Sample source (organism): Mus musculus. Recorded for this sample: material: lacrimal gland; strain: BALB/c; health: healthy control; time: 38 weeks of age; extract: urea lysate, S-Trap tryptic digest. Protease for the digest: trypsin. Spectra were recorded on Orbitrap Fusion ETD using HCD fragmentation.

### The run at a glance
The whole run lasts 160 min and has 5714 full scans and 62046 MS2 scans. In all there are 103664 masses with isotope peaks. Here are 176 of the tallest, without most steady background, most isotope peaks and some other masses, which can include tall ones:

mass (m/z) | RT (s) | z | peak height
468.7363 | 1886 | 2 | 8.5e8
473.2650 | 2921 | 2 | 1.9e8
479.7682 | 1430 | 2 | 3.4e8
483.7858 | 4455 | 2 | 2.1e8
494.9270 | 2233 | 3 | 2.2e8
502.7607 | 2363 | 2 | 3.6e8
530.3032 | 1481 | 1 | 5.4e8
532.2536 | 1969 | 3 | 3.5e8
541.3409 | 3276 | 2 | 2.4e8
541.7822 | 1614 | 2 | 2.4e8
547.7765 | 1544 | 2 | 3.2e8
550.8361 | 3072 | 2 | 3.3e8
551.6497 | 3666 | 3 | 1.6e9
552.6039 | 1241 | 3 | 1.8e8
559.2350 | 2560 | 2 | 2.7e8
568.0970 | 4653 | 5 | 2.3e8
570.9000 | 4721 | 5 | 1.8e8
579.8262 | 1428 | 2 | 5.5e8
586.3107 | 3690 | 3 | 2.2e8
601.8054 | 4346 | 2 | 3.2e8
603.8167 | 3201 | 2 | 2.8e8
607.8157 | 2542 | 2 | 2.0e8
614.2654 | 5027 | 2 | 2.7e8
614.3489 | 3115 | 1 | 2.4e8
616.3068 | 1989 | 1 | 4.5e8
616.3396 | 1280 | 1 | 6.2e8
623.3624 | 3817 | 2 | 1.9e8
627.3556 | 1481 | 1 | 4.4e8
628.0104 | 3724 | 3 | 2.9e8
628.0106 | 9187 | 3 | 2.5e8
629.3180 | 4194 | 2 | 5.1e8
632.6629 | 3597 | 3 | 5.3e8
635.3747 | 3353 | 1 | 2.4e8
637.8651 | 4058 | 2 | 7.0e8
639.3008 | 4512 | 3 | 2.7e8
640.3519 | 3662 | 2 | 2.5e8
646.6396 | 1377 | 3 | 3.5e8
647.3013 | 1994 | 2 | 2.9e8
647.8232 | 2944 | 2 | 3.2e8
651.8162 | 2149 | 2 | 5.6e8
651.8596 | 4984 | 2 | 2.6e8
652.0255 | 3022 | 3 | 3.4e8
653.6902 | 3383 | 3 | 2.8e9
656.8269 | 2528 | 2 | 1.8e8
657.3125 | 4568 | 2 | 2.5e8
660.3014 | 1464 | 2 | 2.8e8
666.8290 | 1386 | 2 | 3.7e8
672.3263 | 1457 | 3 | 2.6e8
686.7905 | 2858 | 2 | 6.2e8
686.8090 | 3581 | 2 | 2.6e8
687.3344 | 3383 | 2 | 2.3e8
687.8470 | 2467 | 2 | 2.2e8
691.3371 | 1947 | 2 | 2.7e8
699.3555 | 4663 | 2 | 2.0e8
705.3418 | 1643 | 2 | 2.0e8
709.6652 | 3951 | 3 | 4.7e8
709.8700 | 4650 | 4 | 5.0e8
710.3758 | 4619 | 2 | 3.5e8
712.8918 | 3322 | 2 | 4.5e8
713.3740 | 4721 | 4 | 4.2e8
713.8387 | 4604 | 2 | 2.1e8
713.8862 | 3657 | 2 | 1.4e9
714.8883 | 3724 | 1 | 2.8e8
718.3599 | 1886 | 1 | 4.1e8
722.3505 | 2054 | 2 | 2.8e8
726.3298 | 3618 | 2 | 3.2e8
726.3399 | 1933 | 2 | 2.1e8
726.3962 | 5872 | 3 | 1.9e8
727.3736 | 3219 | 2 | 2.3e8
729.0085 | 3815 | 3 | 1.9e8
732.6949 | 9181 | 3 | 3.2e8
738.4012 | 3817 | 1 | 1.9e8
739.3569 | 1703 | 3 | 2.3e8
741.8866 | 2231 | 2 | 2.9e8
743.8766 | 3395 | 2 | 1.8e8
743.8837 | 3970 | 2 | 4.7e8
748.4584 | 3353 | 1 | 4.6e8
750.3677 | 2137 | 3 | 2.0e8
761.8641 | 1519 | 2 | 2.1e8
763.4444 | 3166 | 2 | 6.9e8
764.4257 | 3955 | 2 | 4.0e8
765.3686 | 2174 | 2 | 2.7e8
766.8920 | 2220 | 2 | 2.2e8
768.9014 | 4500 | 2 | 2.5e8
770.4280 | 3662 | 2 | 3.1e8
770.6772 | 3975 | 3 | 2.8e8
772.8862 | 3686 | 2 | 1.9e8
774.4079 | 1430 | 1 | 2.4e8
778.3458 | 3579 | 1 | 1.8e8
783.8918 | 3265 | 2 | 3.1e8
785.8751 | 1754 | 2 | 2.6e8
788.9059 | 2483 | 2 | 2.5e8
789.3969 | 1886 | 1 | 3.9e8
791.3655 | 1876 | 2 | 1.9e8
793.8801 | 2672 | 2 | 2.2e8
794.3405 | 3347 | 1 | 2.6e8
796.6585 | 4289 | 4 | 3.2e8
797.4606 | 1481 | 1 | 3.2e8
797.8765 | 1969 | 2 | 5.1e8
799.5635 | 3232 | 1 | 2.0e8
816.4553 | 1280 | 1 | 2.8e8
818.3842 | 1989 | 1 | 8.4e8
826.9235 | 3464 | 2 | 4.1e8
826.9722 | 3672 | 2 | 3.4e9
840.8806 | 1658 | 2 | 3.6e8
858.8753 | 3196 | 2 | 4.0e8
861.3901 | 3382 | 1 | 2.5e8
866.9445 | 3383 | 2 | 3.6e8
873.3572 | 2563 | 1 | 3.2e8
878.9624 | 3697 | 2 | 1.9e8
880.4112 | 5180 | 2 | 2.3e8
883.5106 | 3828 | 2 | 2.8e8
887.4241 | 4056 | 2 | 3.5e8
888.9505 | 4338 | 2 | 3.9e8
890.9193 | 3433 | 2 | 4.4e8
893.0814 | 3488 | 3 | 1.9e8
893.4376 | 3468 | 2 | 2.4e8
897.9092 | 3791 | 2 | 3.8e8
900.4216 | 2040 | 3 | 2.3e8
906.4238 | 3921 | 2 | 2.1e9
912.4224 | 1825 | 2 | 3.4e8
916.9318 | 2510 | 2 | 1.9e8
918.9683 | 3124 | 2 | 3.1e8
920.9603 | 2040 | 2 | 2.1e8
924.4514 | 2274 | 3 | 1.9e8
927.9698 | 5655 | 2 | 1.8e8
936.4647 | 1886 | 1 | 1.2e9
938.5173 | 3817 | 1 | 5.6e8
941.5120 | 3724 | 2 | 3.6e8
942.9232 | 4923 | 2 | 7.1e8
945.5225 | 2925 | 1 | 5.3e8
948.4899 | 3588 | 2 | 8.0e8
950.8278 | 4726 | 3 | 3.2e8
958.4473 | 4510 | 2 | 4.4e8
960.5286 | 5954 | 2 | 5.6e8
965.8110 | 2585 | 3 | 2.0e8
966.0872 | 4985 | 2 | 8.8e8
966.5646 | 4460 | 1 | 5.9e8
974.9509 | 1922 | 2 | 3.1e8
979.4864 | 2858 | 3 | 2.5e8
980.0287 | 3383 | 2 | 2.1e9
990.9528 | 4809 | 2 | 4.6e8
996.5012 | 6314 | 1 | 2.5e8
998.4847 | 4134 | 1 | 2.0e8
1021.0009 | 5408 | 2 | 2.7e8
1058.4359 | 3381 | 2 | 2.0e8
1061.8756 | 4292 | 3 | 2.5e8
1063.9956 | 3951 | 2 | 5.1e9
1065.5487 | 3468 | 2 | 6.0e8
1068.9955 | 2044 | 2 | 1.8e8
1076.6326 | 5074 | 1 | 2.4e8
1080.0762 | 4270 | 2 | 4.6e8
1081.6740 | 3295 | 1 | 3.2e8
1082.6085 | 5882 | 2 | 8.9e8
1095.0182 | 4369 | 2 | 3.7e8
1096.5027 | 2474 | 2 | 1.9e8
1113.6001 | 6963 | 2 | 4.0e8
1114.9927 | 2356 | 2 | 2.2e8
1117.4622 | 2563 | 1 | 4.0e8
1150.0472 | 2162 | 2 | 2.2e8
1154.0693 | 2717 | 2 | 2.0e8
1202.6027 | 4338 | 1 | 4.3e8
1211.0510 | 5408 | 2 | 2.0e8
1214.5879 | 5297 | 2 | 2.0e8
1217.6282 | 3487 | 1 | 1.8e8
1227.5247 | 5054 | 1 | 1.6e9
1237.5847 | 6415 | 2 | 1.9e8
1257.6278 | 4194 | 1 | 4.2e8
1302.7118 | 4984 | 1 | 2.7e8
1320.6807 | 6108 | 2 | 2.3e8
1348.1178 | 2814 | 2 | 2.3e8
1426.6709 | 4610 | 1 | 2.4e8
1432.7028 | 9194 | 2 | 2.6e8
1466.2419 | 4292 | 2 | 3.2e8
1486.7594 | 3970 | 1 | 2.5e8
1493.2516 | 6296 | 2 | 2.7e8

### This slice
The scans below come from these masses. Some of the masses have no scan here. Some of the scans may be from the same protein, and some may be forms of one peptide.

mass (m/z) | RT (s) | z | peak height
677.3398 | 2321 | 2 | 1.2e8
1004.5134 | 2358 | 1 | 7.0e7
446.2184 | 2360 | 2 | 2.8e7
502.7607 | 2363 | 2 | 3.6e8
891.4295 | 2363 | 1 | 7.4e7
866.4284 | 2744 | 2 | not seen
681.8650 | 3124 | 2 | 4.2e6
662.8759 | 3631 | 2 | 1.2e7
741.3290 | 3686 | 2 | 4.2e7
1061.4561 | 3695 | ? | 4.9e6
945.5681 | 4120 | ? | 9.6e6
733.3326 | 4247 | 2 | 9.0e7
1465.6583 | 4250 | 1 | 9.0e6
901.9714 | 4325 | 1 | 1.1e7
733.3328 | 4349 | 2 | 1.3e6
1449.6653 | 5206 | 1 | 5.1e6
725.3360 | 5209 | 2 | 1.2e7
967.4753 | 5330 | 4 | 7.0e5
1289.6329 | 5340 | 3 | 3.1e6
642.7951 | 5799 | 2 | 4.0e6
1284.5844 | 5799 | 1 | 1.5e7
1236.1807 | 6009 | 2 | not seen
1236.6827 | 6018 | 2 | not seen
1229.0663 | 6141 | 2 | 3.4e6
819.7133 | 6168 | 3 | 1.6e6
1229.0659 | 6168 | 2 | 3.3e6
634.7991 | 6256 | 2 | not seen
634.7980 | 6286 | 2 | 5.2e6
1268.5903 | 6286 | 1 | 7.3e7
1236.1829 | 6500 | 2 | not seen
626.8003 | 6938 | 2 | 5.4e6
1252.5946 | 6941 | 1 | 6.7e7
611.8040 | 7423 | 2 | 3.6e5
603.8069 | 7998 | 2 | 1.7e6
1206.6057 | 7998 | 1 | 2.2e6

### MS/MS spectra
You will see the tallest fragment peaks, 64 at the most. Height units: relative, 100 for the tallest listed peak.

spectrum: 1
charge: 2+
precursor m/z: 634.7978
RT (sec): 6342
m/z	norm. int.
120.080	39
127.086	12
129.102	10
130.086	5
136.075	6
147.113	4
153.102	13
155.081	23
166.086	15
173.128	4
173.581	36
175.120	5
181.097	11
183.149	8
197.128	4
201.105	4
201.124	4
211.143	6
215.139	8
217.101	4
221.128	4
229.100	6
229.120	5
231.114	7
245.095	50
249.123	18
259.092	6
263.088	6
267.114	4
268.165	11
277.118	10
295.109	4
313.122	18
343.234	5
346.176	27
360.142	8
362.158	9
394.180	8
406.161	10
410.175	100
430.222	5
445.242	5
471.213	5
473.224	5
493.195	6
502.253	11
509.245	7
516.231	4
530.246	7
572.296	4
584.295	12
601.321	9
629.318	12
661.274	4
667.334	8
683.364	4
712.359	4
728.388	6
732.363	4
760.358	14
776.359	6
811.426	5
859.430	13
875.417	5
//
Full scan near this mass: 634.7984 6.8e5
Ions assigned: 166.09 -> y1 +F; 313.12 -> y2 +M(ox); 410.18 -> y3 +P; 509.25 -> y4 +V; 155.08 -> b2 +GP; 268.17 -> b3 +L; 530.25 -> b5 +C(mmts)L; 629.32 -> b6 +V; 760.36 -> b7 +M; 859.43 -> b8 +V; 249.12 -> y2-CH4SO; 295.11 -> y2-H2O; 346.18 -> y3-CH4SO; 127.09 -> a2; 502.25 -> a5; 601.32 -> a6; 732.36 -> a7; 360.14 -> PLC(mmts) internal; 362.16 -> C(mmts)LV internal; 473.22 -> PLC(mmts)L internal; 493.20 -> C(mmts)LVM internal; 572.30 -> PLC(mmts)LV internal; 120.08 -> F immonium
Hits: {"GPLC(mmts)LVMVPM(ox)F": "99%"}
From: Lacrein (Gm1553, Q66VB7)

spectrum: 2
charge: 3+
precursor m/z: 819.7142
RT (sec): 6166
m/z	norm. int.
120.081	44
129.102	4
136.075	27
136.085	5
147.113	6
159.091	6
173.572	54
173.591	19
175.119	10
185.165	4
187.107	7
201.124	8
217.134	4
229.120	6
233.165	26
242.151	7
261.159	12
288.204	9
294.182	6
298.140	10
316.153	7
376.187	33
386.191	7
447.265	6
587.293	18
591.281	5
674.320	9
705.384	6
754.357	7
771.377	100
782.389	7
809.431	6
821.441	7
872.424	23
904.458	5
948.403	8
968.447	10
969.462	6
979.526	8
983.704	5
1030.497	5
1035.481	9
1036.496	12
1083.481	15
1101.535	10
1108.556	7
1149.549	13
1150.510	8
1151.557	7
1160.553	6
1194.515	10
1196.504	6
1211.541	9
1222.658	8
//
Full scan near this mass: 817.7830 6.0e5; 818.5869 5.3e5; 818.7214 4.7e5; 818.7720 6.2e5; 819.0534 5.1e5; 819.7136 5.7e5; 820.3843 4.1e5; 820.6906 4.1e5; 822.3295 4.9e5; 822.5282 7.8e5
Ions assigned: 175.12 -> y1 +R; 587.29 -> y5; 674.32 -> y6 +S; 771.38 -> y7 +P; 386.19 -> y7²⁺; 872.42 -> y8 +T; 1035.48 -> y9 +Y; 1149.55 -> y10 +N; 261.16 -> b2 +FI; 376.19 -> b3 +D; 754.36 -> y7-NH3; 233.17 -> a2; 201.12 -> ID-CO internal; 229.12 -> ID internal; 120.08 -> F immonium; 136.08 -> Y immonium
Hits: {"FIDVPTLC(mmts)EMLNYTPSPSNNR": "90%"}
From: Mannose-6-phosphate isomerase (Mpi, Q924M7)

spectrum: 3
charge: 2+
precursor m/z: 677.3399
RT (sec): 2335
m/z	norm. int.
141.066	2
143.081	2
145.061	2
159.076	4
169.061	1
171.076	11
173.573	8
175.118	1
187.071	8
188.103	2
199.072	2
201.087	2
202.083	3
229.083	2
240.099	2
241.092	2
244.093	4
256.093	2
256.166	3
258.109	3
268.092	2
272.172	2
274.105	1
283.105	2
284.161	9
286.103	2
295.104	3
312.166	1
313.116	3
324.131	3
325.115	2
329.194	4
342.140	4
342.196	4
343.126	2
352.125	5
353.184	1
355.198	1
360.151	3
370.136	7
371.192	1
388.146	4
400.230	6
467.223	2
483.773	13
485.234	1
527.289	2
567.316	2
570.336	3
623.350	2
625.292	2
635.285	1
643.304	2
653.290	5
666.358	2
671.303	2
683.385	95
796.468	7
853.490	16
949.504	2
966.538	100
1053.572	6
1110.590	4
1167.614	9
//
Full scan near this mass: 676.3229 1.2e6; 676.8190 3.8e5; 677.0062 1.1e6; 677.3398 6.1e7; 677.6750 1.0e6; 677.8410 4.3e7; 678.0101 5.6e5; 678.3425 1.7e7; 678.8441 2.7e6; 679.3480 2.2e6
Ions assigned: nothing assigned
Hits: no peptide assigned

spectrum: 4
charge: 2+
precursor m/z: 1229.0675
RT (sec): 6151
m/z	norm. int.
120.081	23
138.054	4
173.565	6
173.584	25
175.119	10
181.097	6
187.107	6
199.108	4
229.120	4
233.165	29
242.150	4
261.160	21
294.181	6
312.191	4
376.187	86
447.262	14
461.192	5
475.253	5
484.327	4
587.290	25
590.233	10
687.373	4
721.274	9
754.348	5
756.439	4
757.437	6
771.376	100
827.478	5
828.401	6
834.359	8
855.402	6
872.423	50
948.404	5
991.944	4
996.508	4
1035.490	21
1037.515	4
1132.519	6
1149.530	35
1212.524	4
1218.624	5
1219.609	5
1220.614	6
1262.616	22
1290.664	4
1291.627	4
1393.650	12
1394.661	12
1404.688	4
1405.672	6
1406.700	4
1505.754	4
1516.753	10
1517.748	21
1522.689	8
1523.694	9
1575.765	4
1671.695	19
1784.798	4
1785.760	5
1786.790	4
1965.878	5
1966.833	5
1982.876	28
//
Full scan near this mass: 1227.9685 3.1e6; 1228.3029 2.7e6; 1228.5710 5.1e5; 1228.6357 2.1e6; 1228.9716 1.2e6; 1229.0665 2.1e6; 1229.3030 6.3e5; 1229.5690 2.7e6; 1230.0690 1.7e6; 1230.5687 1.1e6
Same neutral mass as scan 2, at another charge and at about the same time. Shared peaks include that scan's b2, b3, y1, y5, y7, y8, y9 and y10.
Ions assigned: 175.12 -> y1 +R; 587.29 -> y5; 771.38 -> y7 +PS; 872.42 -> y8 +T; 1035.49 -> y9 +Y; 1149.53 -> y10 +N; 1262.62 -> y11 +L; 1393.65 -> y12 +M; 1522.69 -> y13 +E; 1671.70 -> y14 +C(mmts); 1982.88 -> y17 +PTL; 991.94 -> y17²⁺; 261.16 -> b2 +FI; 376.19 -> b3 +D; 475.25 -> b4 +V; 754.35 -> y7-NH3; 855.40 -> y8-NH3; 233.17 -> a2; 447.26 -> a4; 181.10 -> PT-H2O internal; 199.11 -> PT internal; 229.12 -> ID internal; 294.18 -> PTL-H2O internal; 312.19 -> PTL internal; 461.19 -> PTLC(mmts) internal; 590.23 -> PTLC(mmts)E internal; 721.27 -> PTLC(mmts)EM internal; 120.08 -> F immonium; 1394.66 -> y12 13C; 1523.69 -> y13 13C
Hits: {"FIDVPTLC(mmts)EMLNYTPSPSNNR": "99%"}
From: Mannose-6-phosphate isomerase (Mpi, Q924M7)

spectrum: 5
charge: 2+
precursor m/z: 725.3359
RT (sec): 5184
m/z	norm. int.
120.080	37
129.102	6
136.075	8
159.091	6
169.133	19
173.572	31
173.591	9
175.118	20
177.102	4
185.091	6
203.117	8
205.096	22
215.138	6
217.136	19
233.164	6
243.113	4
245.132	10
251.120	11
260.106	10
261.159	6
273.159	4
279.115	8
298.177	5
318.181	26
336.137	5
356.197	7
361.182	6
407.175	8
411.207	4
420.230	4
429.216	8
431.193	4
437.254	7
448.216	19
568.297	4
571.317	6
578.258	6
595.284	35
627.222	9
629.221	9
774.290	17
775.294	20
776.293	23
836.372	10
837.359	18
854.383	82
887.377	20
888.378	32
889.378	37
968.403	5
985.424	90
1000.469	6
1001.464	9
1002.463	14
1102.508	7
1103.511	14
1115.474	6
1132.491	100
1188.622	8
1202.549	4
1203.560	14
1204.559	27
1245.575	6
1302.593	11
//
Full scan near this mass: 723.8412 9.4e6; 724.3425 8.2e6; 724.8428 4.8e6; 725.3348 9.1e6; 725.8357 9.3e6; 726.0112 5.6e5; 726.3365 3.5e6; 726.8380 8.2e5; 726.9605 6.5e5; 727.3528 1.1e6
Ions assigned: 175.12 -> y1 +R; 361.18 -> y3 +GE; 448.22 -> y4 +S; 595.28 -> y5 +F; 854.38 -> y7 +QM; 985.42 -> y8 +M; 1132.49 -> y9 +F; 1245.58 -> y10 +I; 1302.59 -> y11 +G; 205.10 -> b2 +FG; 318.18 -> b3 +I; 1002.46 -> b8; 431.19 -> y4-NH3; 578.26 -> y5-NH3; 836.37 -> y7-H2O; 837.36 -> y7-NH3; 968.40 -> y8-NH3; 1115.47 -> y9-NH3; 177.10 -> a2; 233.16 -> IF-CO internal; 251.12 -> FM-CO internal; 260.11 -> MQ internal; 261.16 -> IF internal; 279.12 -> FM internal; 407.18 -> FMQ internal; 120.08 -> F immonium
Hits: {"FGIFMQMFSGER": "99%"}
From: Lacrein (Gm1553, Q66VB7)
Probable second peptide in the scan: LMTTILFSSEC(mmts)R, charge 2, m/z 723.84; its peaks: 245.13 -> b2; 627.22 -> y5; 774.29 -> y6; 887.38 -> y7; 1202.55 -> y10

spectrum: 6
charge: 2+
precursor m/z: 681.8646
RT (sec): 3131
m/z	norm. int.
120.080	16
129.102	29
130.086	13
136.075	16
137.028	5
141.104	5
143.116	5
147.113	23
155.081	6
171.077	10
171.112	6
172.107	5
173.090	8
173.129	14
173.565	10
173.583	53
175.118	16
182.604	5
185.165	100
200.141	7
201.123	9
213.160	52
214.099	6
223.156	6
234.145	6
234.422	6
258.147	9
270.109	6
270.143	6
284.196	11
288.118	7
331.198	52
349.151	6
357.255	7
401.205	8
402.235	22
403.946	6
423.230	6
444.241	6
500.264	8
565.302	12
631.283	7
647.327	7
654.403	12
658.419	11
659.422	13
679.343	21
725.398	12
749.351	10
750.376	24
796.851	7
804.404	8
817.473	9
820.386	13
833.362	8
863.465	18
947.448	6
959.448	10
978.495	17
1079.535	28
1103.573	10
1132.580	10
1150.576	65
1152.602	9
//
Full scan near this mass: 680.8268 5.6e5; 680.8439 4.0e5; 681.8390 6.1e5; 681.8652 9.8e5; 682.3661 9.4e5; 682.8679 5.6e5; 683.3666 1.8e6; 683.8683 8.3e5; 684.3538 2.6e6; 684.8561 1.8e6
Ions assigned: 147.11 -> y1 +K; 331.20 -> y3 +P(ox)A; 402.24 -> y4 +A; 565.30 -> y5 +Y; 679.34 -> y6 +N; 750.38 -> y7 +A; 863.47 -> y8 +L; 978.50 -> y9 +D; 1079.54 -> y10 +T; 1150.58 -> y11 +A; 213.16 -> b2 +VI; 284.20 -> b3 +A; 500.26 -> b5 +TD; 129.10 -> y1-H2O; 130.09 -> y1-NH3; 200.14 -> y2-H2O; 201.12 -> y2-NH3; 185.17 -> a2; 155.08 -> AT-H2O internal; 173.09 -> AT internal; 270.11 -> ATD-H2O internal; 288.12 -> ATD internal; 349.15 -> ANY internal; 401.21 -> IATD internal; 136.08 -> Y immonium
Hits: {"VIATDLANYAP(ox)AK": "70%"}
From: Sec1 family domain-containing protein 2 (Scfd2, Q8BTY8), if the peptide is right

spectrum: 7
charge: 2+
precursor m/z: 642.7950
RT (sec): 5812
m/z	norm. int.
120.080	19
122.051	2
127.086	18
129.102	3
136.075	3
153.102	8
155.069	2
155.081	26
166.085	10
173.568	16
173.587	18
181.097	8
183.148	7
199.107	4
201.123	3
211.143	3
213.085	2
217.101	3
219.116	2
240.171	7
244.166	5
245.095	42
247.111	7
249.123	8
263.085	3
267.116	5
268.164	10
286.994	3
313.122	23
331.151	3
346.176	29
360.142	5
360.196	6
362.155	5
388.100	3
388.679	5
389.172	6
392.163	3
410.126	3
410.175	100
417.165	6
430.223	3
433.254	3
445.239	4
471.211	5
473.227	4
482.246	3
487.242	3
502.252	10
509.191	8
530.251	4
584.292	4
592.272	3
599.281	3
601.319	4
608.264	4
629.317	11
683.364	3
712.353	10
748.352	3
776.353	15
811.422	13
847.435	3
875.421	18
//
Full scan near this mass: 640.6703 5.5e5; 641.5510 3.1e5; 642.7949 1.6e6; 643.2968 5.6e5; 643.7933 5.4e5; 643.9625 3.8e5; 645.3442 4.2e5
Relative to scan 1, the neutral mass is about 15.99 Da heavier. Recurring here: scan 1's b2, b3, b5, b6, y1, y2 and y3. Moved by the same mass: scan 1's b7 to 776.35, b8 to 875.42.
Ions assigned: 166.09 -> y1 +F; 313.12 -> y2 +M(ox); 410.18 -> y3 +P; 155.08 -> b2 +GP; 268.16 -> b3 +L; 417.17 -> b4 +C(mmts); 530.25 -> b5 +L; 629.32 -> b6 +V; 776.35 -> b7 +M(ox); 875.42 -> b8 +V; 249.12 -> y2-CH4SO; 346.18 -> y3-CH4SO; 392.16 -> y3-H2O; 712.35 -> b7-CH4SO; 811.42 -> b8-CH4SO; 127.09 -> a2; 240.17 -> a3; 502.25 -> a5; 601.32 -> a6; 748.35 -> a7; 183.15 -> PL-CO internal; 211.14 -> PL internal; 217.10 -> PM(ox)-CO internal; 219.12 -> VM(ox)-CO internal; 245.10 -> PM(ox) internal; 247.11 -> VM(ox) internal; 360.14 -> PLC(mmts) internal; 360.20 -> LVM(ox) internal; 362.16 -> C(mmts)LV internal; 473.23 -> PLC(mmts)L internal; 509.19 -> C(mmts)LVM(ox) internal; 120.08 -> F immonium
Hits: {"GPLC(mmts)LVM(ox)VPM(ox)F": "99%"}
From: Lacrein (Gm1553, Q66VB7)

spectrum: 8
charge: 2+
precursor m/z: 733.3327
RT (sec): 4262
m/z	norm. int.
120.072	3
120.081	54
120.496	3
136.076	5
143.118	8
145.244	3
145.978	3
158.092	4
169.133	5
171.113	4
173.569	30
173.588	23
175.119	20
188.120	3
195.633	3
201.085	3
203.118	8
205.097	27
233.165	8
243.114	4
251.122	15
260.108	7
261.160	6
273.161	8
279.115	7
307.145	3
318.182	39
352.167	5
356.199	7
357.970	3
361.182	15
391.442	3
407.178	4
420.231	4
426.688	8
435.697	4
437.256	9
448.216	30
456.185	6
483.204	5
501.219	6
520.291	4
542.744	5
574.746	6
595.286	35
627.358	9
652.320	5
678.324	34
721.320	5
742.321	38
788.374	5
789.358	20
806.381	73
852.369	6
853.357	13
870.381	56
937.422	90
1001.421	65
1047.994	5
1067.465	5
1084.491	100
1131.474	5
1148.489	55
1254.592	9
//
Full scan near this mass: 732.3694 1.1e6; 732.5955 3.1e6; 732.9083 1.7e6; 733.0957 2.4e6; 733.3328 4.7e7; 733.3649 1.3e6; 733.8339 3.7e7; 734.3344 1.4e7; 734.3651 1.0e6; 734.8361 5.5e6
Relative to scan 5, the neutral mass is about 15.99 Da heavier. Recurring here: scan 5's b2, b3, y1, y3, y4 and y5. Shifted by that mass: that scan's y7 to 870.38, y8 to 1001.42, y9 to 1148.49.
Ions assigned: 175.12 -> y1 +R; 361.18 -> y3 +GE; 448.22 -> y4 +S; 595.29 -> y5 +F; 742.32 -> y6 +M(ox); 870.38 -> y7 +Q; 435.70 -> y7²⁺; 1001.42 -> y8 +M; 501.22 -> y8²⁺; 1148.49 -> y9 +F; 574.75 -> y9²⁺; 205.10 -> b2 +FG; 318.18 -> b3 +I; 158.09 -> y1-NH3; 678.32 -> y6-CH4SO; 806.38 -> y7-CH4SO; 852.37 -> y7-H2O; 426.69 -> y7-H2O²⁺; 937.42 -> y8-CH4SO; 1084.49 -> y9-CH4SO; 1131.47 -> y9-NH3; 1254.59 -> y11-CH4SO; 143.12 -> GI-CO internal; 171.11 -> GI internal; 233.17 -> IF-CO internal; 251.12 -> FM-CO internal; 260.11 -> MQ internal; 261.16 -> IF internal; 279.12 -> FM internal; 407.18 -> FMQ internal; 120.08 -> F immonium
Hits: {"FGIFMQM(ox)FSGER": "99%"}
From: Lacrein (Gm1553, Q66VB7)

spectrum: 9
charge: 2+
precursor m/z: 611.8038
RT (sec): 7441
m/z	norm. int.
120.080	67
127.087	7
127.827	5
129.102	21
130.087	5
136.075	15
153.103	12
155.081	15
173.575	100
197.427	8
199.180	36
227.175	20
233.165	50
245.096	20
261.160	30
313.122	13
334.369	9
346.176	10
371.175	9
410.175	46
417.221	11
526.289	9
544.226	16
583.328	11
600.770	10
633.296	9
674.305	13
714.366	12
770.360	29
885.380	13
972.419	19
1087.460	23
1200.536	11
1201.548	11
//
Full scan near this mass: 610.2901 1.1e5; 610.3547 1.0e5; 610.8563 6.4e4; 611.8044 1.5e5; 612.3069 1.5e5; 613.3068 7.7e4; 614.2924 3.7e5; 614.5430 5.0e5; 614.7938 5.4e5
Compared with scan 1, this peptide measures about 45.99 Da lighter. Shared peaks include that scan's b2, y2 and y3. Shifted by that mass: scan 1's b6 to 583.33, b7 to 714.37.
Ions assigned: 313.12 -> y2 +M(ox)F; 410.18 -> y3 +P; 155.08 -> b2 +GP; 371.18 -> b4 +LC; 583.33 -> b6 +LV; 714.37 -> b7 +M; 346.18 -> y3-CH4SO; 127.09 -> a2; 120.08 -> F immonium
Hits: {"GPLCLVMVPM(ox)F": "95%"}
From: Lacrein (Gm1553, Q66VB7)

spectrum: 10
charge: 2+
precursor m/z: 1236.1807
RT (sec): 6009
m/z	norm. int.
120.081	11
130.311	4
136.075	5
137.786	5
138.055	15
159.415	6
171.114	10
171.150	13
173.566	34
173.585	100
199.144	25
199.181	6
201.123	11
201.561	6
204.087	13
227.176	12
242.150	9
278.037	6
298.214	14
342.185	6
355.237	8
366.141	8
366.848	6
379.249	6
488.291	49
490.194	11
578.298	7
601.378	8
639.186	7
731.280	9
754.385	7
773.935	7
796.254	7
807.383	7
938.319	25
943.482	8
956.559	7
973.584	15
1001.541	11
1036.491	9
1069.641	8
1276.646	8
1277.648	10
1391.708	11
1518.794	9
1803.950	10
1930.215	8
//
Ions assigned: 488.29 -> y4; 601.38 -> y5 +L; 956.56 -> y8 +NQL; 1069.64 -> y9 +L; 1803.95 -> y17; 227.18 -> b2 +LL; 199.18 -> a2
Hits: {"LLLQSLGDSTM(ox)AGVLNQLLPMIK": "90%"}
From: Sec1 family domain-containing protein 2 (Scfd2, Q8BTY8)

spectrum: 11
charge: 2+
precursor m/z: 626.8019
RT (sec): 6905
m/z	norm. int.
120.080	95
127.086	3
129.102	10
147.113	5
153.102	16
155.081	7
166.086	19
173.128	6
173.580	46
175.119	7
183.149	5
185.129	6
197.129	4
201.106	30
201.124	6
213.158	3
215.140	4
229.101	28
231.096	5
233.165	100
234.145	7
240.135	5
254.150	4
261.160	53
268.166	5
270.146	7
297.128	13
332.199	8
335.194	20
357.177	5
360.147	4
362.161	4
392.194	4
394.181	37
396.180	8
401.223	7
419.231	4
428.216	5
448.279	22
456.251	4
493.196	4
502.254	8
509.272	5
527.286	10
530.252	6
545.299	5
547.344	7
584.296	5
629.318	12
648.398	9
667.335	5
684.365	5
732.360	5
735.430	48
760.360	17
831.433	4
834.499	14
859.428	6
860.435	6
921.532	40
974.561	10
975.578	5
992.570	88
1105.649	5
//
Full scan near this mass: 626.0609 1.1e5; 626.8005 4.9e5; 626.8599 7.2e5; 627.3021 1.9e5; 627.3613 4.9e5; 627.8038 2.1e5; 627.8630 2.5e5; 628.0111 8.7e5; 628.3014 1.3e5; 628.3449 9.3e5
Relative to scan 1, this peptide measures about 15.99 Da lighter. Recurring here: scan 1's b2, b3, b5, b6, b7, b8 and y1. Shifted by that mass: that scan's y2 to 297.13, y3 to 394.18.
Ions assigned: 166.09 -> y1 +F; 297.13 -> y2 +M; 394.18 -> y3 +P; 155.08 -> b2 +GP; 268.17 -> b3 +L; 530.25 -> b5 +C(mmts)L; 629.32 -> b6 +V; 760.36 -> b7 +M; 859.43 -> b8 +V; 127.09 -> a2; 502.25 -> a5; 732.36 -> a7; 831.43 -> a8; 362.16 -> C(mmts)LV internal; 493.20 -> C(mmts)LVM internal; 120.08 -> F immonium; 860.44 -> b8 13C
Hits: {"GPLC(mmts)LVMVPMF": "99%"}
From: Lacrein (Gm1553, Q66VB7)
Probable second peptide in the scan: FLASVSTVLTSK, charge 2, m/z 626.86; its peaks: 147.11 -> y1; 234.15 -> y2; 261.16 -> b2; 332.20 -> b3; 335.19 -> y3; 419.23 -> b4; 448.28 -> y4; 547.34 -> y5; 648.40 -> y6; 735.43 -> y7; 834.50 -> y8; 921.53 -> y9; 992.57 -> y10; 1105.65 -> y11

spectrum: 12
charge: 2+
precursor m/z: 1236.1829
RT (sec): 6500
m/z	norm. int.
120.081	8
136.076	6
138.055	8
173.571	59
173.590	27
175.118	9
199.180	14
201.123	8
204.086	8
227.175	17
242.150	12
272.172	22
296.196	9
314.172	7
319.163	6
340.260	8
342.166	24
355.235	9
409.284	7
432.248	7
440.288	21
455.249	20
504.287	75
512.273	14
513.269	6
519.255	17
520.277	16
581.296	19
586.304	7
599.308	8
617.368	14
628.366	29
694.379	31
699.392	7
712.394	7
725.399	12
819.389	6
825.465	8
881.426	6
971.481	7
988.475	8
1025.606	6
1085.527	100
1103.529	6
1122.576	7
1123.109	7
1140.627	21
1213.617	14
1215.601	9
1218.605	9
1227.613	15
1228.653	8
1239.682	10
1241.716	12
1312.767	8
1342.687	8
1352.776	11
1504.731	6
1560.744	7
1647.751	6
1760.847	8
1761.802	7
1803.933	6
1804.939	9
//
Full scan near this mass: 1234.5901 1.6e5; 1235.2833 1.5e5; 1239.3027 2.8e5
Ions assigned: 504.29 -> y4; 617.37 -> y5 +L; 1241.72 -> y11; 1312.77 -> y12 +A; 1803.93 -> y17; 1123.11 -> y21²⁺; 227.18 -> b2 +LL; 340.26 -> b3 +L; 440.29 -> y4-CH4SO; 1213.62 -> b12-NH3; 199.18 -> a2; 1804.94 -> y17 13C
Hits: {"LLLQSLGDSTMAGVLNQLLPM(ox)IK": "90%"}
From: Sec1 family domain-containing protein 2 (Scfd2, Q8BTY8)

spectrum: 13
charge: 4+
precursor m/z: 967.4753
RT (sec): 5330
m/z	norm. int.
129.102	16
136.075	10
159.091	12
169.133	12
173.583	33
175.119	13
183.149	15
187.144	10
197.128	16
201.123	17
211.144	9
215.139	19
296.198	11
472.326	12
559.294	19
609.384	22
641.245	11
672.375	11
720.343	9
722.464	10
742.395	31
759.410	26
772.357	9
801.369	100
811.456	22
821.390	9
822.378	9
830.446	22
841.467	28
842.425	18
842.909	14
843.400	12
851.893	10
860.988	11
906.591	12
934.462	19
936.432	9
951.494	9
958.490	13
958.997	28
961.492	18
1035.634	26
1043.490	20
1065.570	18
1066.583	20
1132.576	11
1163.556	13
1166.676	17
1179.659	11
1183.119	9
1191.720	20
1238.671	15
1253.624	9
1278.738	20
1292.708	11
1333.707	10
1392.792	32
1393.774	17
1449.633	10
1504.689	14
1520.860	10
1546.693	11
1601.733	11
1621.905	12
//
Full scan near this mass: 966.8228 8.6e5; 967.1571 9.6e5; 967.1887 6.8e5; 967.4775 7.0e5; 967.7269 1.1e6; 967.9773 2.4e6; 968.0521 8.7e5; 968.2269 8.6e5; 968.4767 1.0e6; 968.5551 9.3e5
Ions assigned: 175.12 -> y1 +R; 559.29 -> y4 +QQQ; 672.38 -> y5 +L; 759.41 -> y6 +S; 830.45 -> y7 +A; 961.49 -> y8 +M; 1163.56 -> y10 +SD; 1504.69 -> y13 +PED; 1601.73 -> y14 +P; 801.37 -> y14²⁺; 851.89 -> y15²⁺ +T; 1043.49 -> b9; 1253.62 -> b11 +PL; 934.46 -> b17²⁺; 742.40 -> y6-NH3; 641.25 -> PPEDSD internal; 159.09 -> W immonium
Hits: {"SEAWADNRLPLTEAELALIATPPEDSDMASLQQQR": "90%"}
From: Perilipin-3 (Plin3, Q9DBG5)
Probable second peptide in the scan: TLVTQNSGVEALIHAILR, charge 2, m/z 968.05; its peaks: 215.14 -> b2; 472.33 -> y4; 609.38 -> y5; 722.46 -> y6; 906.59 -> y8; 1035.63 -> y9; 1191.72 -> y11; 1392.79 -> y13; 1520.86 -> y14; 1621.91 -> y15

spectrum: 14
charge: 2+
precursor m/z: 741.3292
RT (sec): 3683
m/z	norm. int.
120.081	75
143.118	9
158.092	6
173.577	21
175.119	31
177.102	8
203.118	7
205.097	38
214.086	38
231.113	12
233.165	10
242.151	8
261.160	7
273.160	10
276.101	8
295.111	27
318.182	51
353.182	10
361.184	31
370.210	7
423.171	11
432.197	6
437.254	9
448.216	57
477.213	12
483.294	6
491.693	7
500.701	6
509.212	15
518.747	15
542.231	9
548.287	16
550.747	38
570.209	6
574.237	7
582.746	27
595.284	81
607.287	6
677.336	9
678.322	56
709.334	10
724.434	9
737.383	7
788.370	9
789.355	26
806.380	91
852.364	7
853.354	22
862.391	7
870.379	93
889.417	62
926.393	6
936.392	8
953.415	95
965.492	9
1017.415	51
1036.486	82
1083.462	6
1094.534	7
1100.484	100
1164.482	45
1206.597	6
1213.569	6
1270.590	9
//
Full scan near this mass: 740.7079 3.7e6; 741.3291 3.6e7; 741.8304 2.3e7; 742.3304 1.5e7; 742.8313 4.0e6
Against scan 8, the neutral mass is about 15.99 Da heavier. The peaks in common include that scan's b2, b3, y1, y3, y4, y5 and y7. Shifted by that mass, divided by the ion's charge: scan 8's y8 to 1017.42, y8²⁺ to 509.21, y9 to 1164.48, y9²⁺ to 582.75.
Ions assigned: 175.12 -> y1 +R; 361.18 -> y3 +GE; 448.22 -> y4 +S; 595.28 -> y5 +F; 870.38 -> y7 +QM(ox); 1017.42 -> y8 +M(ox); 509.21 -> y8²⁺; 1164.48 -> y9 +F; 582.75 -> y9²⁺; 205.10 -> b2 +FG; 318.18 -> b3 +I; 158.09 -> y1-NH3; 678.32 -> y6-CH4SO; 806.38 -> y7-CH4SO; 852.36 -> y7-H2O; 853.35 -> y7-NH3; 953.42 -> y8-CH4SO; 477.21 -> y8-CH4SO²⁺; 500.70 -> y8-NH3²⁺; 1100.48 -> y9-CH4SO; 550.75 -> y9-CH4SO²⁺; 574.24 -> y9-NH3²⁺; 1213.57 -> y10-CH4SO; 1270.59 -> y11-CH4SO; 548.29 -> b5-CH4SO; 177.10 -> a2; 709.33 -> precursor-CH4SO²⁺; 233.17 -> IF-CO internal; 261.16 -> IF internal; 276.10 -> M(ox)Q internal; 295.11 -> FM(ox) internal; 423.17 -> FM(ox)Q internal; 570.21 -> FM(ox)QM(ox) internal; 120.08 -> F immonium
Hits: {"FGIFM(ox)QM(ox)FSGER": "99%"}
From: Lacrein (Gm1553, Q66VB7)

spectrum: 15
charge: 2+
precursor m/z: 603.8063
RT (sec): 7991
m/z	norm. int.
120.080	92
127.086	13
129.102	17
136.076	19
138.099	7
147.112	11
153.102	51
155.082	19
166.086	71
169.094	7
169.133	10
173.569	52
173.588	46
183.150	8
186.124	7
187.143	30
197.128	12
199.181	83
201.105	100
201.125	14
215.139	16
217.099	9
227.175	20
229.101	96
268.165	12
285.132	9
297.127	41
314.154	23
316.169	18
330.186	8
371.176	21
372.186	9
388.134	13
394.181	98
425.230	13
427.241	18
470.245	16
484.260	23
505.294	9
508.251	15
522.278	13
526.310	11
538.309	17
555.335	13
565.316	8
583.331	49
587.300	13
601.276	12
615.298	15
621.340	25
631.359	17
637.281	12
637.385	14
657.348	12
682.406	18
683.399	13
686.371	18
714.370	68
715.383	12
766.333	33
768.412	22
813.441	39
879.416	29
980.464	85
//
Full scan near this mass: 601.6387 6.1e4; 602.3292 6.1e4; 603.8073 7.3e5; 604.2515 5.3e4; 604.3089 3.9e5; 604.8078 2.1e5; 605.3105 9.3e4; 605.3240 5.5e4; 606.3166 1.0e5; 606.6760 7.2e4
Compared with scan 11, the neutral mass is about 45.99 Da lighter. Shared peaks include scan 11's b2, b3, y1, y2 and y3. Shifted by that mass: that scan's b5 to 484.26, b6 to 583.33, b7 to 714.37, b8 to 813.44.
Ions assigned: 166.09 -> y1 +F; 297.13 -> y2 +M; 394.18 -> y3 +P; 155.08 -> b2 +GP; 268.17 -> b3 +L; 371.18 -> b4 +C; 484.26 -> b5 +L; 583.33 -> b6 +V; 714.37 -> b7 +M; 813.44 -> b8 +V; 565.32 -> b6-H2O; 127.09 -> a2; 555.34 -> a6; 686.37 -> a7; 314.15 -> PLC internal; 316.17 -> CLV internal; 330.19 -> LCL internal; 427.24 -> PLCL internal; 526.31 -> PLCLV internal; 657.35 -> PLCLVM internal; 120.08 -> F immonium
Hits: {"GPLCLVMVPMF": "99%"}
From: Lacrein (Gm1553, Q66VB7)

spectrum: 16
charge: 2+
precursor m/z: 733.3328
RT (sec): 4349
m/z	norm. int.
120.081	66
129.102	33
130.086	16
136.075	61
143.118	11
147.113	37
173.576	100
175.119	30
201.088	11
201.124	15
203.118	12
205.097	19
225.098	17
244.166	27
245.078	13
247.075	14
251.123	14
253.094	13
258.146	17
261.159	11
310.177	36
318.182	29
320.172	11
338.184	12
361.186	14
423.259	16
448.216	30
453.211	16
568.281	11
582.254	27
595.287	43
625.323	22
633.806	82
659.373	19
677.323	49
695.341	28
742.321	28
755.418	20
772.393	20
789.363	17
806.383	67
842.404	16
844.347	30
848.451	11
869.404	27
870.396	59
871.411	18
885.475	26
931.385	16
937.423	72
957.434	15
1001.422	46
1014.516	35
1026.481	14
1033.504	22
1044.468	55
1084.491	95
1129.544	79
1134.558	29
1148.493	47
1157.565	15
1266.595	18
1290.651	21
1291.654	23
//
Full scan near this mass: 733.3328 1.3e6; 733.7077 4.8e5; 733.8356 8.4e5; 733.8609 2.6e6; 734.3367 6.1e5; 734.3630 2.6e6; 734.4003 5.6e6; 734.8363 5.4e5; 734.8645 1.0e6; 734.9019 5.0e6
Same precursor as scan 8. Shared peaks include that scan's b3, y1, y3, y4, y5, y6, y8 and y9.
Ions assigned: 175.12 -> y1 +R; 361.19 -> y3 +GE; 448.22 -> y4 +S; 595.29 -> y5 +F; 742.32 -> y6 +M(ox); 1001.42 -> y8 +MQ; 1148.49 -> y9 +F; 205.10 -> b2 +FG; 318.18 -> b3 +I; 806.38 -> y7-CH4SO; 937.42 -> y8-CH4SO; 1084.49 -> y9-CH4SO; 120.08 -> F immonium
Hits: {"FGIFMQM(ox)FSGER": "95%"}
From: Lacrein (Gm1553, Q66VB7)

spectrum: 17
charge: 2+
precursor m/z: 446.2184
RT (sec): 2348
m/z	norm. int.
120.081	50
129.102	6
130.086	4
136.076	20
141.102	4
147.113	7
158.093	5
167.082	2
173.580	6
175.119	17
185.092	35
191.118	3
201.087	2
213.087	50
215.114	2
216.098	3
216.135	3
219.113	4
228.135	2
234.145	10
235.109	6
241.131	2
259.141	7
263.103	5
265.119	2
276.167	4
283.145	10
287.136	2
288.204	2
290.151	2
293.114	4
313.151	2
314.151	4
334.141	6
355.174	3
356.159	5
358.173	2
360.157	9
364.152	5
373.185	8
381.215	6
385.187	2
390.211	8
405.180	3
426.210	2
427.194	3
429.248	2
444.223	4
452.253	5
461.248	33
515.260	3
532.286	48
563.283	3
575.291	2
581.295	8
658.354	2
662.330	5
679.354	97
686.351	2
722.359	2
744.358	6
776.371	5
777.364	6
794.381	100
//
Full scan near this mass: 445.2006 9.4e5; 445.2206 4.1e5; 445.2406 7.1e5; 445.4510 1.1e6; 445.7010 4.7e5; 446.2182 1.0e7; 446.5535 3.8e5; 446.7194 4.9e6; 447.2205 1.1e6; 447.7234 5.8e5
Ions assigned: 175.12 -> y1 +R; 276.17 -> y2 +T; 390.21 -> y3 +N; 461.25 -> y4 +A; 532.29 -> y5 +A; 679.35 -> y6 +F; 794.38 -> y7 +D; 213.09 -> b2 +PD; 360.16 -> b3 +F; 158.09 -> y1-NH3; 259.14 -> y2-NH3; 373.19 -> y3-NH3; 444.22 -> y4-NH3; 515.26 -> y5-NH3; 662.33 -> y6-NH3; 776.37 -> y7-H2O; 185.09 -> a2; 191.12 -> FA-CO internal; 216.10 -> NT internal; 219.11 -> FA internal; 235.11 -> DF-CO internal; 263.10 -> DF internal; 287.14 -> ANT internal; 290.15 -> FAA internal; 334.14 -> DFA internal; 358.17 -> AANT internal; 405.18 -> DFAA internal; 120.08 -> F immonium
Hits: {"PDFAANTR": "99%"}
From: Lacrein (Gm1553, Q66VB7)

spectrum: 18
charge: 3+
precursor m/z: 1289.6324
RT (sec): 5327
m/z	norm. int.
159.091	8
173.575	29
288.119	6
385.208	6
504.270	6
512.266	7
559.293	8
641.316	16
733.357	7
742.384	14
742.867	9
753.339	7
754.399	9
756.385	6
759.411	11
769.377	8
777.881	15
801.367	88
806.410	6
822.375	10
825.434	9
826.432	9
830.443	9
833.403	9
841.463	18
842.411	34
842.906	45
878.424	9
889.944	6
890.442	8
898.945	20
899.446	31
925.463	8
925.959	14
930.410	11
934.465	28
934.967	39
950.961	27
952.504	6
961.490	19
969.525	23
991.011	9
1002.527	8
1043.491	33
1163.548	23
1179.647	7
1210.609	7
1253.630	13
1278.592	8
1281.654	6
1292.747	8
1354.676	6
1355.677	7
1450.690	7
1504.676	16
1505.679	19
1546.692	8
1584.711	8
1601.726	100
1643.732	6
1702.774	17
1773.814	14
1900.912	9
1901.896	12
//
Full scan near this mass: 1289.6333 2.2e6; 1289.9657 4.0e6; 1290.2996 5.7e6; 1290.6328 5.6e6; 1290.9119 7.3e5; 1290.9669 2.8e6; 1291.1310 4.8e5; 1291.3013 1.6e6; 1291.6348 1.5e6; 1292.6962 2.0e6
Same neutral mass as scan 13, at another charge and at about the same time. Shared peaks include that scan's y4, y6, y7, y8, y10, y13, y14 and y14²⁺.
Ions assigned: 559.29 -> y4; 759.41 -> y6 +SL; 830.44 -> y7 +A; 961.49 -> y8 +M; 1163.55 -> y10 +SD; 1504.68 -> y13 +PED; 1601.73 -> y14 +P; 801.37 -> y14²⁺; 1702.77 -> y15 +T; 1773.81 -> y16 +A; 288.12 -> b3 +SEA; 930.41 -> b8; 1043.49 -> b9 +L; 1253.63 -> b11 +PL; 1354.68 -> b12 +T; 777.88 -> b14²⁺ +EA; 842.41 -> b15²⁺ +E; 898.95 -> b16²⁺ +L; 934.47 -> b17²⁺ +A; 991.01 -> b18²⁺ +L; 742.38 -> y6-NH3; 1584.71 -> y14-NH3; 1355.68 -> y25-NH3²⁺; 733.36 -> b13-H2O²⁺; 769.38 -> b14-NH3²⁺; 833.40 -> b15-H2O²⁺; 889.94 -> b16-H2O²⁺; 890.44 -> b16-NH3²⁺; 925.46 -> b17-H2O²⁺; 925.96 -> b17-NH3²⁺; 385.21 -> AELA internal; 641.32 -> PLTEAE internal; 159.09 -> W immonium; 842.91 -> b15²⁺ 13C; 899.45 -> b16²⁺ 13C; 934.97 -> b17²⁺ 13C; 1505.68 -> y13 13C
Hits: {"SEAWADNRLPLTEAELALIATPPEDSDMASLQQQR": "99%"}
From: Perilipin-3 (Plin3, Q9DBG5)

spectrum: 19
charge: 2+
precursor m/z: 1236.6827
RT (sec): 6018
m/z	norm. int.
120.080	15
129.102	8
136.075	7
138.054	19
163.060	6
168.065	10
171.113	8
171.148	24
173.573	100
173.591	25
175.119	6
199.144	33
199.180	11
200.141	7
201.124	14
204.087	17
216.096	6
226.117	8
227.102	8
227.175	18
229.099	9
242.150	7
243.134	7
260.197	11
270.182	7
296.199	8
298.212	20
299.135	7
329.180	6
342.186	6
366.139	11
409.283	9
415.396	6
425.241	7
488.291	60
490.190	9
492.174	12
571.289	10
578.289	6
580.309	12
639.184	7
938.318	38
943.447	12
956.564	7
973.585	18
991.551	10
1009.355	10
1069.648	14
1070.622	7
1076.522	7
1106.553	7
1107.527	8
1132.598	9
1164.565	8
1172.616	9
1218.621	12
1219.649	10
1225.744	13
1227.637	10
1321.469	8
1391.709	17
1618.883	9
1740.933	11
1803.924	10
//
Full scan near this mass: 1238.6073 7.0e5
Ions assigned: 260.20 -> y2 +IK; 488.29 -> y4 +PM; 956.56 -> y8; 1069.65 -> y9 +L; 1225.74 -> y11 +GV; 1803.92 -> y17; 227.18 -> b2 +LL; 129.10 -> y1-H2O; 199.18 -> a2
Hits: {"LLLQSLGDSTM(ox)AGVLNQLLPMIK as its M+1 isotope": "90%"}
From: Sec1 family domain-containing protein 2 (Scfd2, Q8BTY8)

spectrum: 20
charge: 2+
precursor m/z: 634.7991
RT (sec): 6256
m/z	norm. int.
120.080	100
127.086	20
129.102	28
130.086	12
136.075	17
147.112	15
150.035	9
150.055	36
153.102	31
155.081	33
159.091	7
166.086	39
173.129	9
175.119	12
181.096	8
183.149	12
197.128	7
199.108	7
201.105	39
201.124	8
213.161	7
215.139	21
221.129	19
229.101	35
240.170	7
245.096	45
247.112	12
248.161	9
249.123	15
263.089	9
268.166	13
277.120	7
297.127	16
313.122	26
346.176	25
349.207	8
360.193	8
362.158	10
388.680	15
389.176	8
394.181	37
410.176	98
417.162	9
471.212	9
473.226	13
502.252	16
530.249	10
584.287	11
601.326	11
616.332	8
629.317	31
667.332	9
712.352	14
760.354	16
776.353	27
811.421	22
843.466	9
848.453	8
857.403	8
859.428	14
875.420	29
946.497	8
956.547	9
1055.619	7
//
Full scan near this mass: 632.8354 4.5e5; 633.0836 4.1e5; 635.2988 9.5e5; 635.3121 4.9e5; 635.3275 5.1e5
The same precursor as scan 1. A modification may sit on another residue here, which would move the fragments between the two sites. Recurring here: scan 1's b2, b3, b5, b6 and y1.
Ions assigned: 166.09 -> y1 +F; 297.13 -> y2 +M; 394.18 -> y3 +P; 155.08 -> b2 +GP; 268.17 -> b3 +L; 417.16 -> b4 +C(mmts); 530.25 -> b5 +L; 629.32 -> b6 +V; 776.35 -> b7 +M(ox); 875.42 -> b8 +V; 712.35 -> b7-CH4SO; 811.42 -> b8-CH4SO; 857.40 -> b8-H2O; 127.09 -> a2; 240.17 -> a3; 502.25 -> a5; 360.19 -> LVM(ox) internal; 362.16 -> C(mmts)LV internal; 473.23 -> PLC(mmts)L internal; 120.08 -> F immonium
Hits: {"GPLC(mmts)LVM(ox)VPMF": "95%"}
From: Lacrein (Gm1553, Q66VB7)

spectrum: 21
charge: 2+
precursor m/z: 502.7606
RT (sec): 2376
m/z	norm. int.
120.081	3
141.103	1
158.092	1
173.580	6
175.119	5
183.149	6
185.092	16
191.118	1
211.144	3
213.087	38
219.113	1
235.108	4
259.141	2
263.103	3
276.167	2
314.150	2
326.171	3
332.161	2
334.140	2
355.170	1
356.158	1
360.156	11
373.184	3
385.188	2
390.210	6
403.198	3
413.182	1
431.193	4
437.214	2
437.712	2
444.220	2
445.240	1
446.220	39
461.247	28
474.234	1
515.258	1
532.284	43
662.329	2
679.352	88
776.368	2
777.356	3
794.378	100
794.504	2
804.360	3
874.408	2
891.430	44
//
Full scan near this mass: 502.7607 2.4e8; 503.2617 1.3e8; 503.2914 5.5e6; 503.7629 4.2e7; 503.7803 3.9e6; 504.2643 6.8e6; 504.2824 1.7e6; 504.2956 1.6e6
Against scan 17, the neutral mass is about 113.08 Da heavier. Shared peaks include that scan's y1, y2, y3, y4, y5, y6 and y7. Shifted by that mass: that scan's b2 to 326.17 (b3 here).
Ions assigned: 175.12 -> y1 +R; 276.17 -> y2 +T; 390.21 -> y3 +N; 461.25 -> y4 +A; 532.28 -> y5 +A; 679.35 -> y6 +F; 794.38 -> y7 +D; 891.43 -> y8 +P; 446.22 -> y8²⁺; 211.14 -> b2 +IP; 326.17 -> b3 +D; 158.09 -> y1-NH3; 259.14 -> y2-NH3; 373.18 -> y3-NH3; 444.22 -> y4-NH3; 515.26 -> y5-NH3; 662.33 -> y6-NH3; 776.37 -> y7-H2O; 777.36 -> y7-NH3; 874.41 -> y8-NH3; 437.21 -> y8-H2O²⁺; 183.15 -> a2; 185.09 -> PD-CO internal; 191.12 -> FA-CO internal; 213.09 -> PD internal; 219.11 -> FA internal; 235.11 -> DF-CO internal; 263.10 -> DF internal; 334.14 -> DFA internal; 360.16 -> PDF internal; 431.19 -> PDFA internal; 120.08 -> F immonium
Hits: {"IPDFAANTR": "99%"}
From: Lacrein (Gm1553, Q66VB7)

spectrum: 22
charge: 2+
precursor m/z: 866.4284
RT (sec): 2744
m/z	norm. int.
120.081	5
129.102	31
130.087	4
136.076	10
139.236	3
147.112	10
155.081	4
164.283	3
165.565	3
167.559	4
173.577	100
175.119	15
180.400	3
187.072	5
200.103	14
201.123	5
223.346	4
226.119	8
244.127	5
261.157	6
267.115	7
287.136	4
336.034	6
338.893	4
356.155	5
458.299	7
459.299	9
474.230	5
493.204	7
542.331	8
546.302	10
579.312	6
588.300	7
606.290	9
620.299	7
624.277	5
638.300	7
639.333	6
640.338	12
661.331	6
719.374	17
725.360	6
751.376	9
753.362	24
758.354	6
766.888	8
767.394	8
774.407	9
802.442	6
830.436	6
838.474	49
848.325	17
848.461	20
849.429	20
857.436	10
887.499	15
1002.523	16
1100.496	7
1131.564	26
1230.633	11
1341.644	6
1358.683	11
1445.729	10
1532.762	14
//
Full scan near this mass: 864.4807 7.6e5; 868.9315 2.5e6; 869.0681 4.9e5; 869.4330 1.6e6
Ions assigned: 147.11 -> y1 +K; 261.16 -> y2 +N; 546.30 -> y4 +RE; 661.33 -> y5 +D; 774.41 -> y6 +L; 887.50 -> y7 +I; 1002.52 -> y8 +D; 1131.56 -> y9 +E; 1230.63 -> y10 +V; 1358.68 -> y12 +GA; 1445.73 -> y13 +S; 1532.76 -> y14 +S; 766.89 -> y14²⁺; 200.10 -> b2 +AQ; 287.14 -> b3 +S; 129.10 -> y1-H2O; 130.09 -> y1-NH3; 244.13 -> y2-NH3; 1341.64 -> y12-NH3; 356.16 -> b4-H2O; 857.44 -> precursor-H2O²⁺; 767.39 -> y14²⁺ 13C
Hits: {"AQSSGAVEDILDRENK": "99%"}
From: BET1-like protein (Bet1l, O35153)

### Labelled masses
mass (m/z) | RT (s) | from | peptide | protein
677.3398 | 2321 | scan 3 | unlabelled | -
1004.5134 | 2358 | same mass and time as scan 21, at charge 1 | IPDFAANTR | Lacrein (Q66VB7)
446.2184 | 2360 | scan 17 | PDFAANTR | Lacrein (Q66VB7)
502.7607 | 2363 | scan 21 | IPDFAANTR | Lacrein (Q66VB7)
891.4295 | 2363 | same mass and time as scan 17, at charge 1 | PDFAANTR | Lacrein (Q66VB7)
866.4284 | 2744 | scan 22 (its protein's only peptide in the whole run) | AQSSGAVEDILDRENK | Bet1l (rests on one peptide)
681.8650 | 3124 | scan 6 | VIATDLANYAP(ox)AK (uncertain) | Scfd2, if the peptide is right
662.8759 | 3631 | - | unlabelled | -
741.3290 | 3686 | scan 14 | FGIFM(ox)QM(ox)FSGER | Lacrein (Q66VB7)
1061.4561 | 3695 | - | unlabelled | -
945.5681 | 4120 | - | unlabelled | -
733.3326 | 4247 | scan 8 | FGIFMQM(ox)FSGER | Lacrein (Q66VB7)
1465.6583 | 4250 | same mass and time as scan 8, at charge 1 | FGIFMQM(ox)FSGER | Lacrein (Q66VB7)
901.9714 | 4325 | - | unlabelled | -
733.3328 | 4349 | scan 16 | FGIFMQM(ox)FSGER | Lacrein (Q66VB7)
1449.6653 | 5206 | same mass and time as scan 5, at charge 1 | FGIFMQMFSGER | Lacrein (Q66VB7)
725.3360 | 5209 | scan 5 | FGIFMQMFSGER | Lacrein (Q66VB7)
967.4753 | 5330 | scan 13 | SEAWADNRLPLTEAELALIATPPEDSDMASLQQQR | Plin3
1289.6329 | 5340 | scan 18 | SEAWADNRLPLTEAELALIATPPEDSDMASLQQQR | Plin3
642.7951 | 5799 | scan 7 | GPLC(mmts)LVM(ox)VPM(ox)F | Lacrein (Q66VB7)
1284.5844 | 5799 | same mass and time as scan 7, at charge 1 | GPLC(mmts)LVM(ox)VPM(ox)F | Lacrein (Q66VB7)
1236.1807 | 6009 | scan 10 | LLLQSLGDSTM(ox)AGVLNQLLPMIK | Scfd2
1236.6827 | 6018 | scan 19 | LLLQSLGDSTM(ox)AGVLNQLLPMIK as its M+1 isotope | Scfd2
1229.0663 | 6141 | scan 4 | FIDVPTLC(mmts)EMLNYTPSPSNNR | Mpi
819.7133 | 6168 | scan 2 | FIDVPTLC(mmts)EMLNYTPSPSNNR | Mpi
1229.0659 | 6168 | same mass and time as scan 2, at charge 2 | FIDVPTLC(mmts)EMLNYTPSPSNNR | Mpi
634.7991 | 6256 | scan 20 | GPLC(mmts)LVM(ox)VPMF | Lacrein (Q66VB7)
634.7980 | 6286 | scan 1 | GPLC(mmts)LVMVPM(ox)F | Lacrein (Q66VB7)
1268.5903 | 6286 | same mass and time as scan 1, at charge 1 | GPLC(mmts)LVMVPM(ox)F | Lacrein (Q66VB7)
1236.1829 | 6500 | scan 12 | LLLQSLGDSTMAGVLNQLLPM(ox)IK | Scfd2
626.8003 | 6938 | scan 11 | GPLC(mmts)LVMVPMF | Lacrein (Q66VB7)
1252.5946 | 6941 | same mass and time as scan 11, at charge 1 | GPLC(mmts)LVMVPMF | Lacrein (Q66VB7)
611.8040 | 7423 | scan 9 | GPLCLVMVPM(ox)F | Lacrein (Q66VB7)
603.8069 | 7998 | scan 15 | GPLCLVMVPMF | Lacrein (Q66VB7)
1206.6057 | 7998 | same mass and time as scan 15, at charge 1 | GPLCLVMVPMF | Lacrein (Q66VB7)

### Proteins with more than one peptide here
- Scans 1, 5, 7, 8, 9, 11, 14, 15, 16, 17, 20 and 21: 4 peptides of Lacrein (Gm1553, Q66VB7). These scans cover residues 50-58, 67-78 and 84-94 of its 94 residues.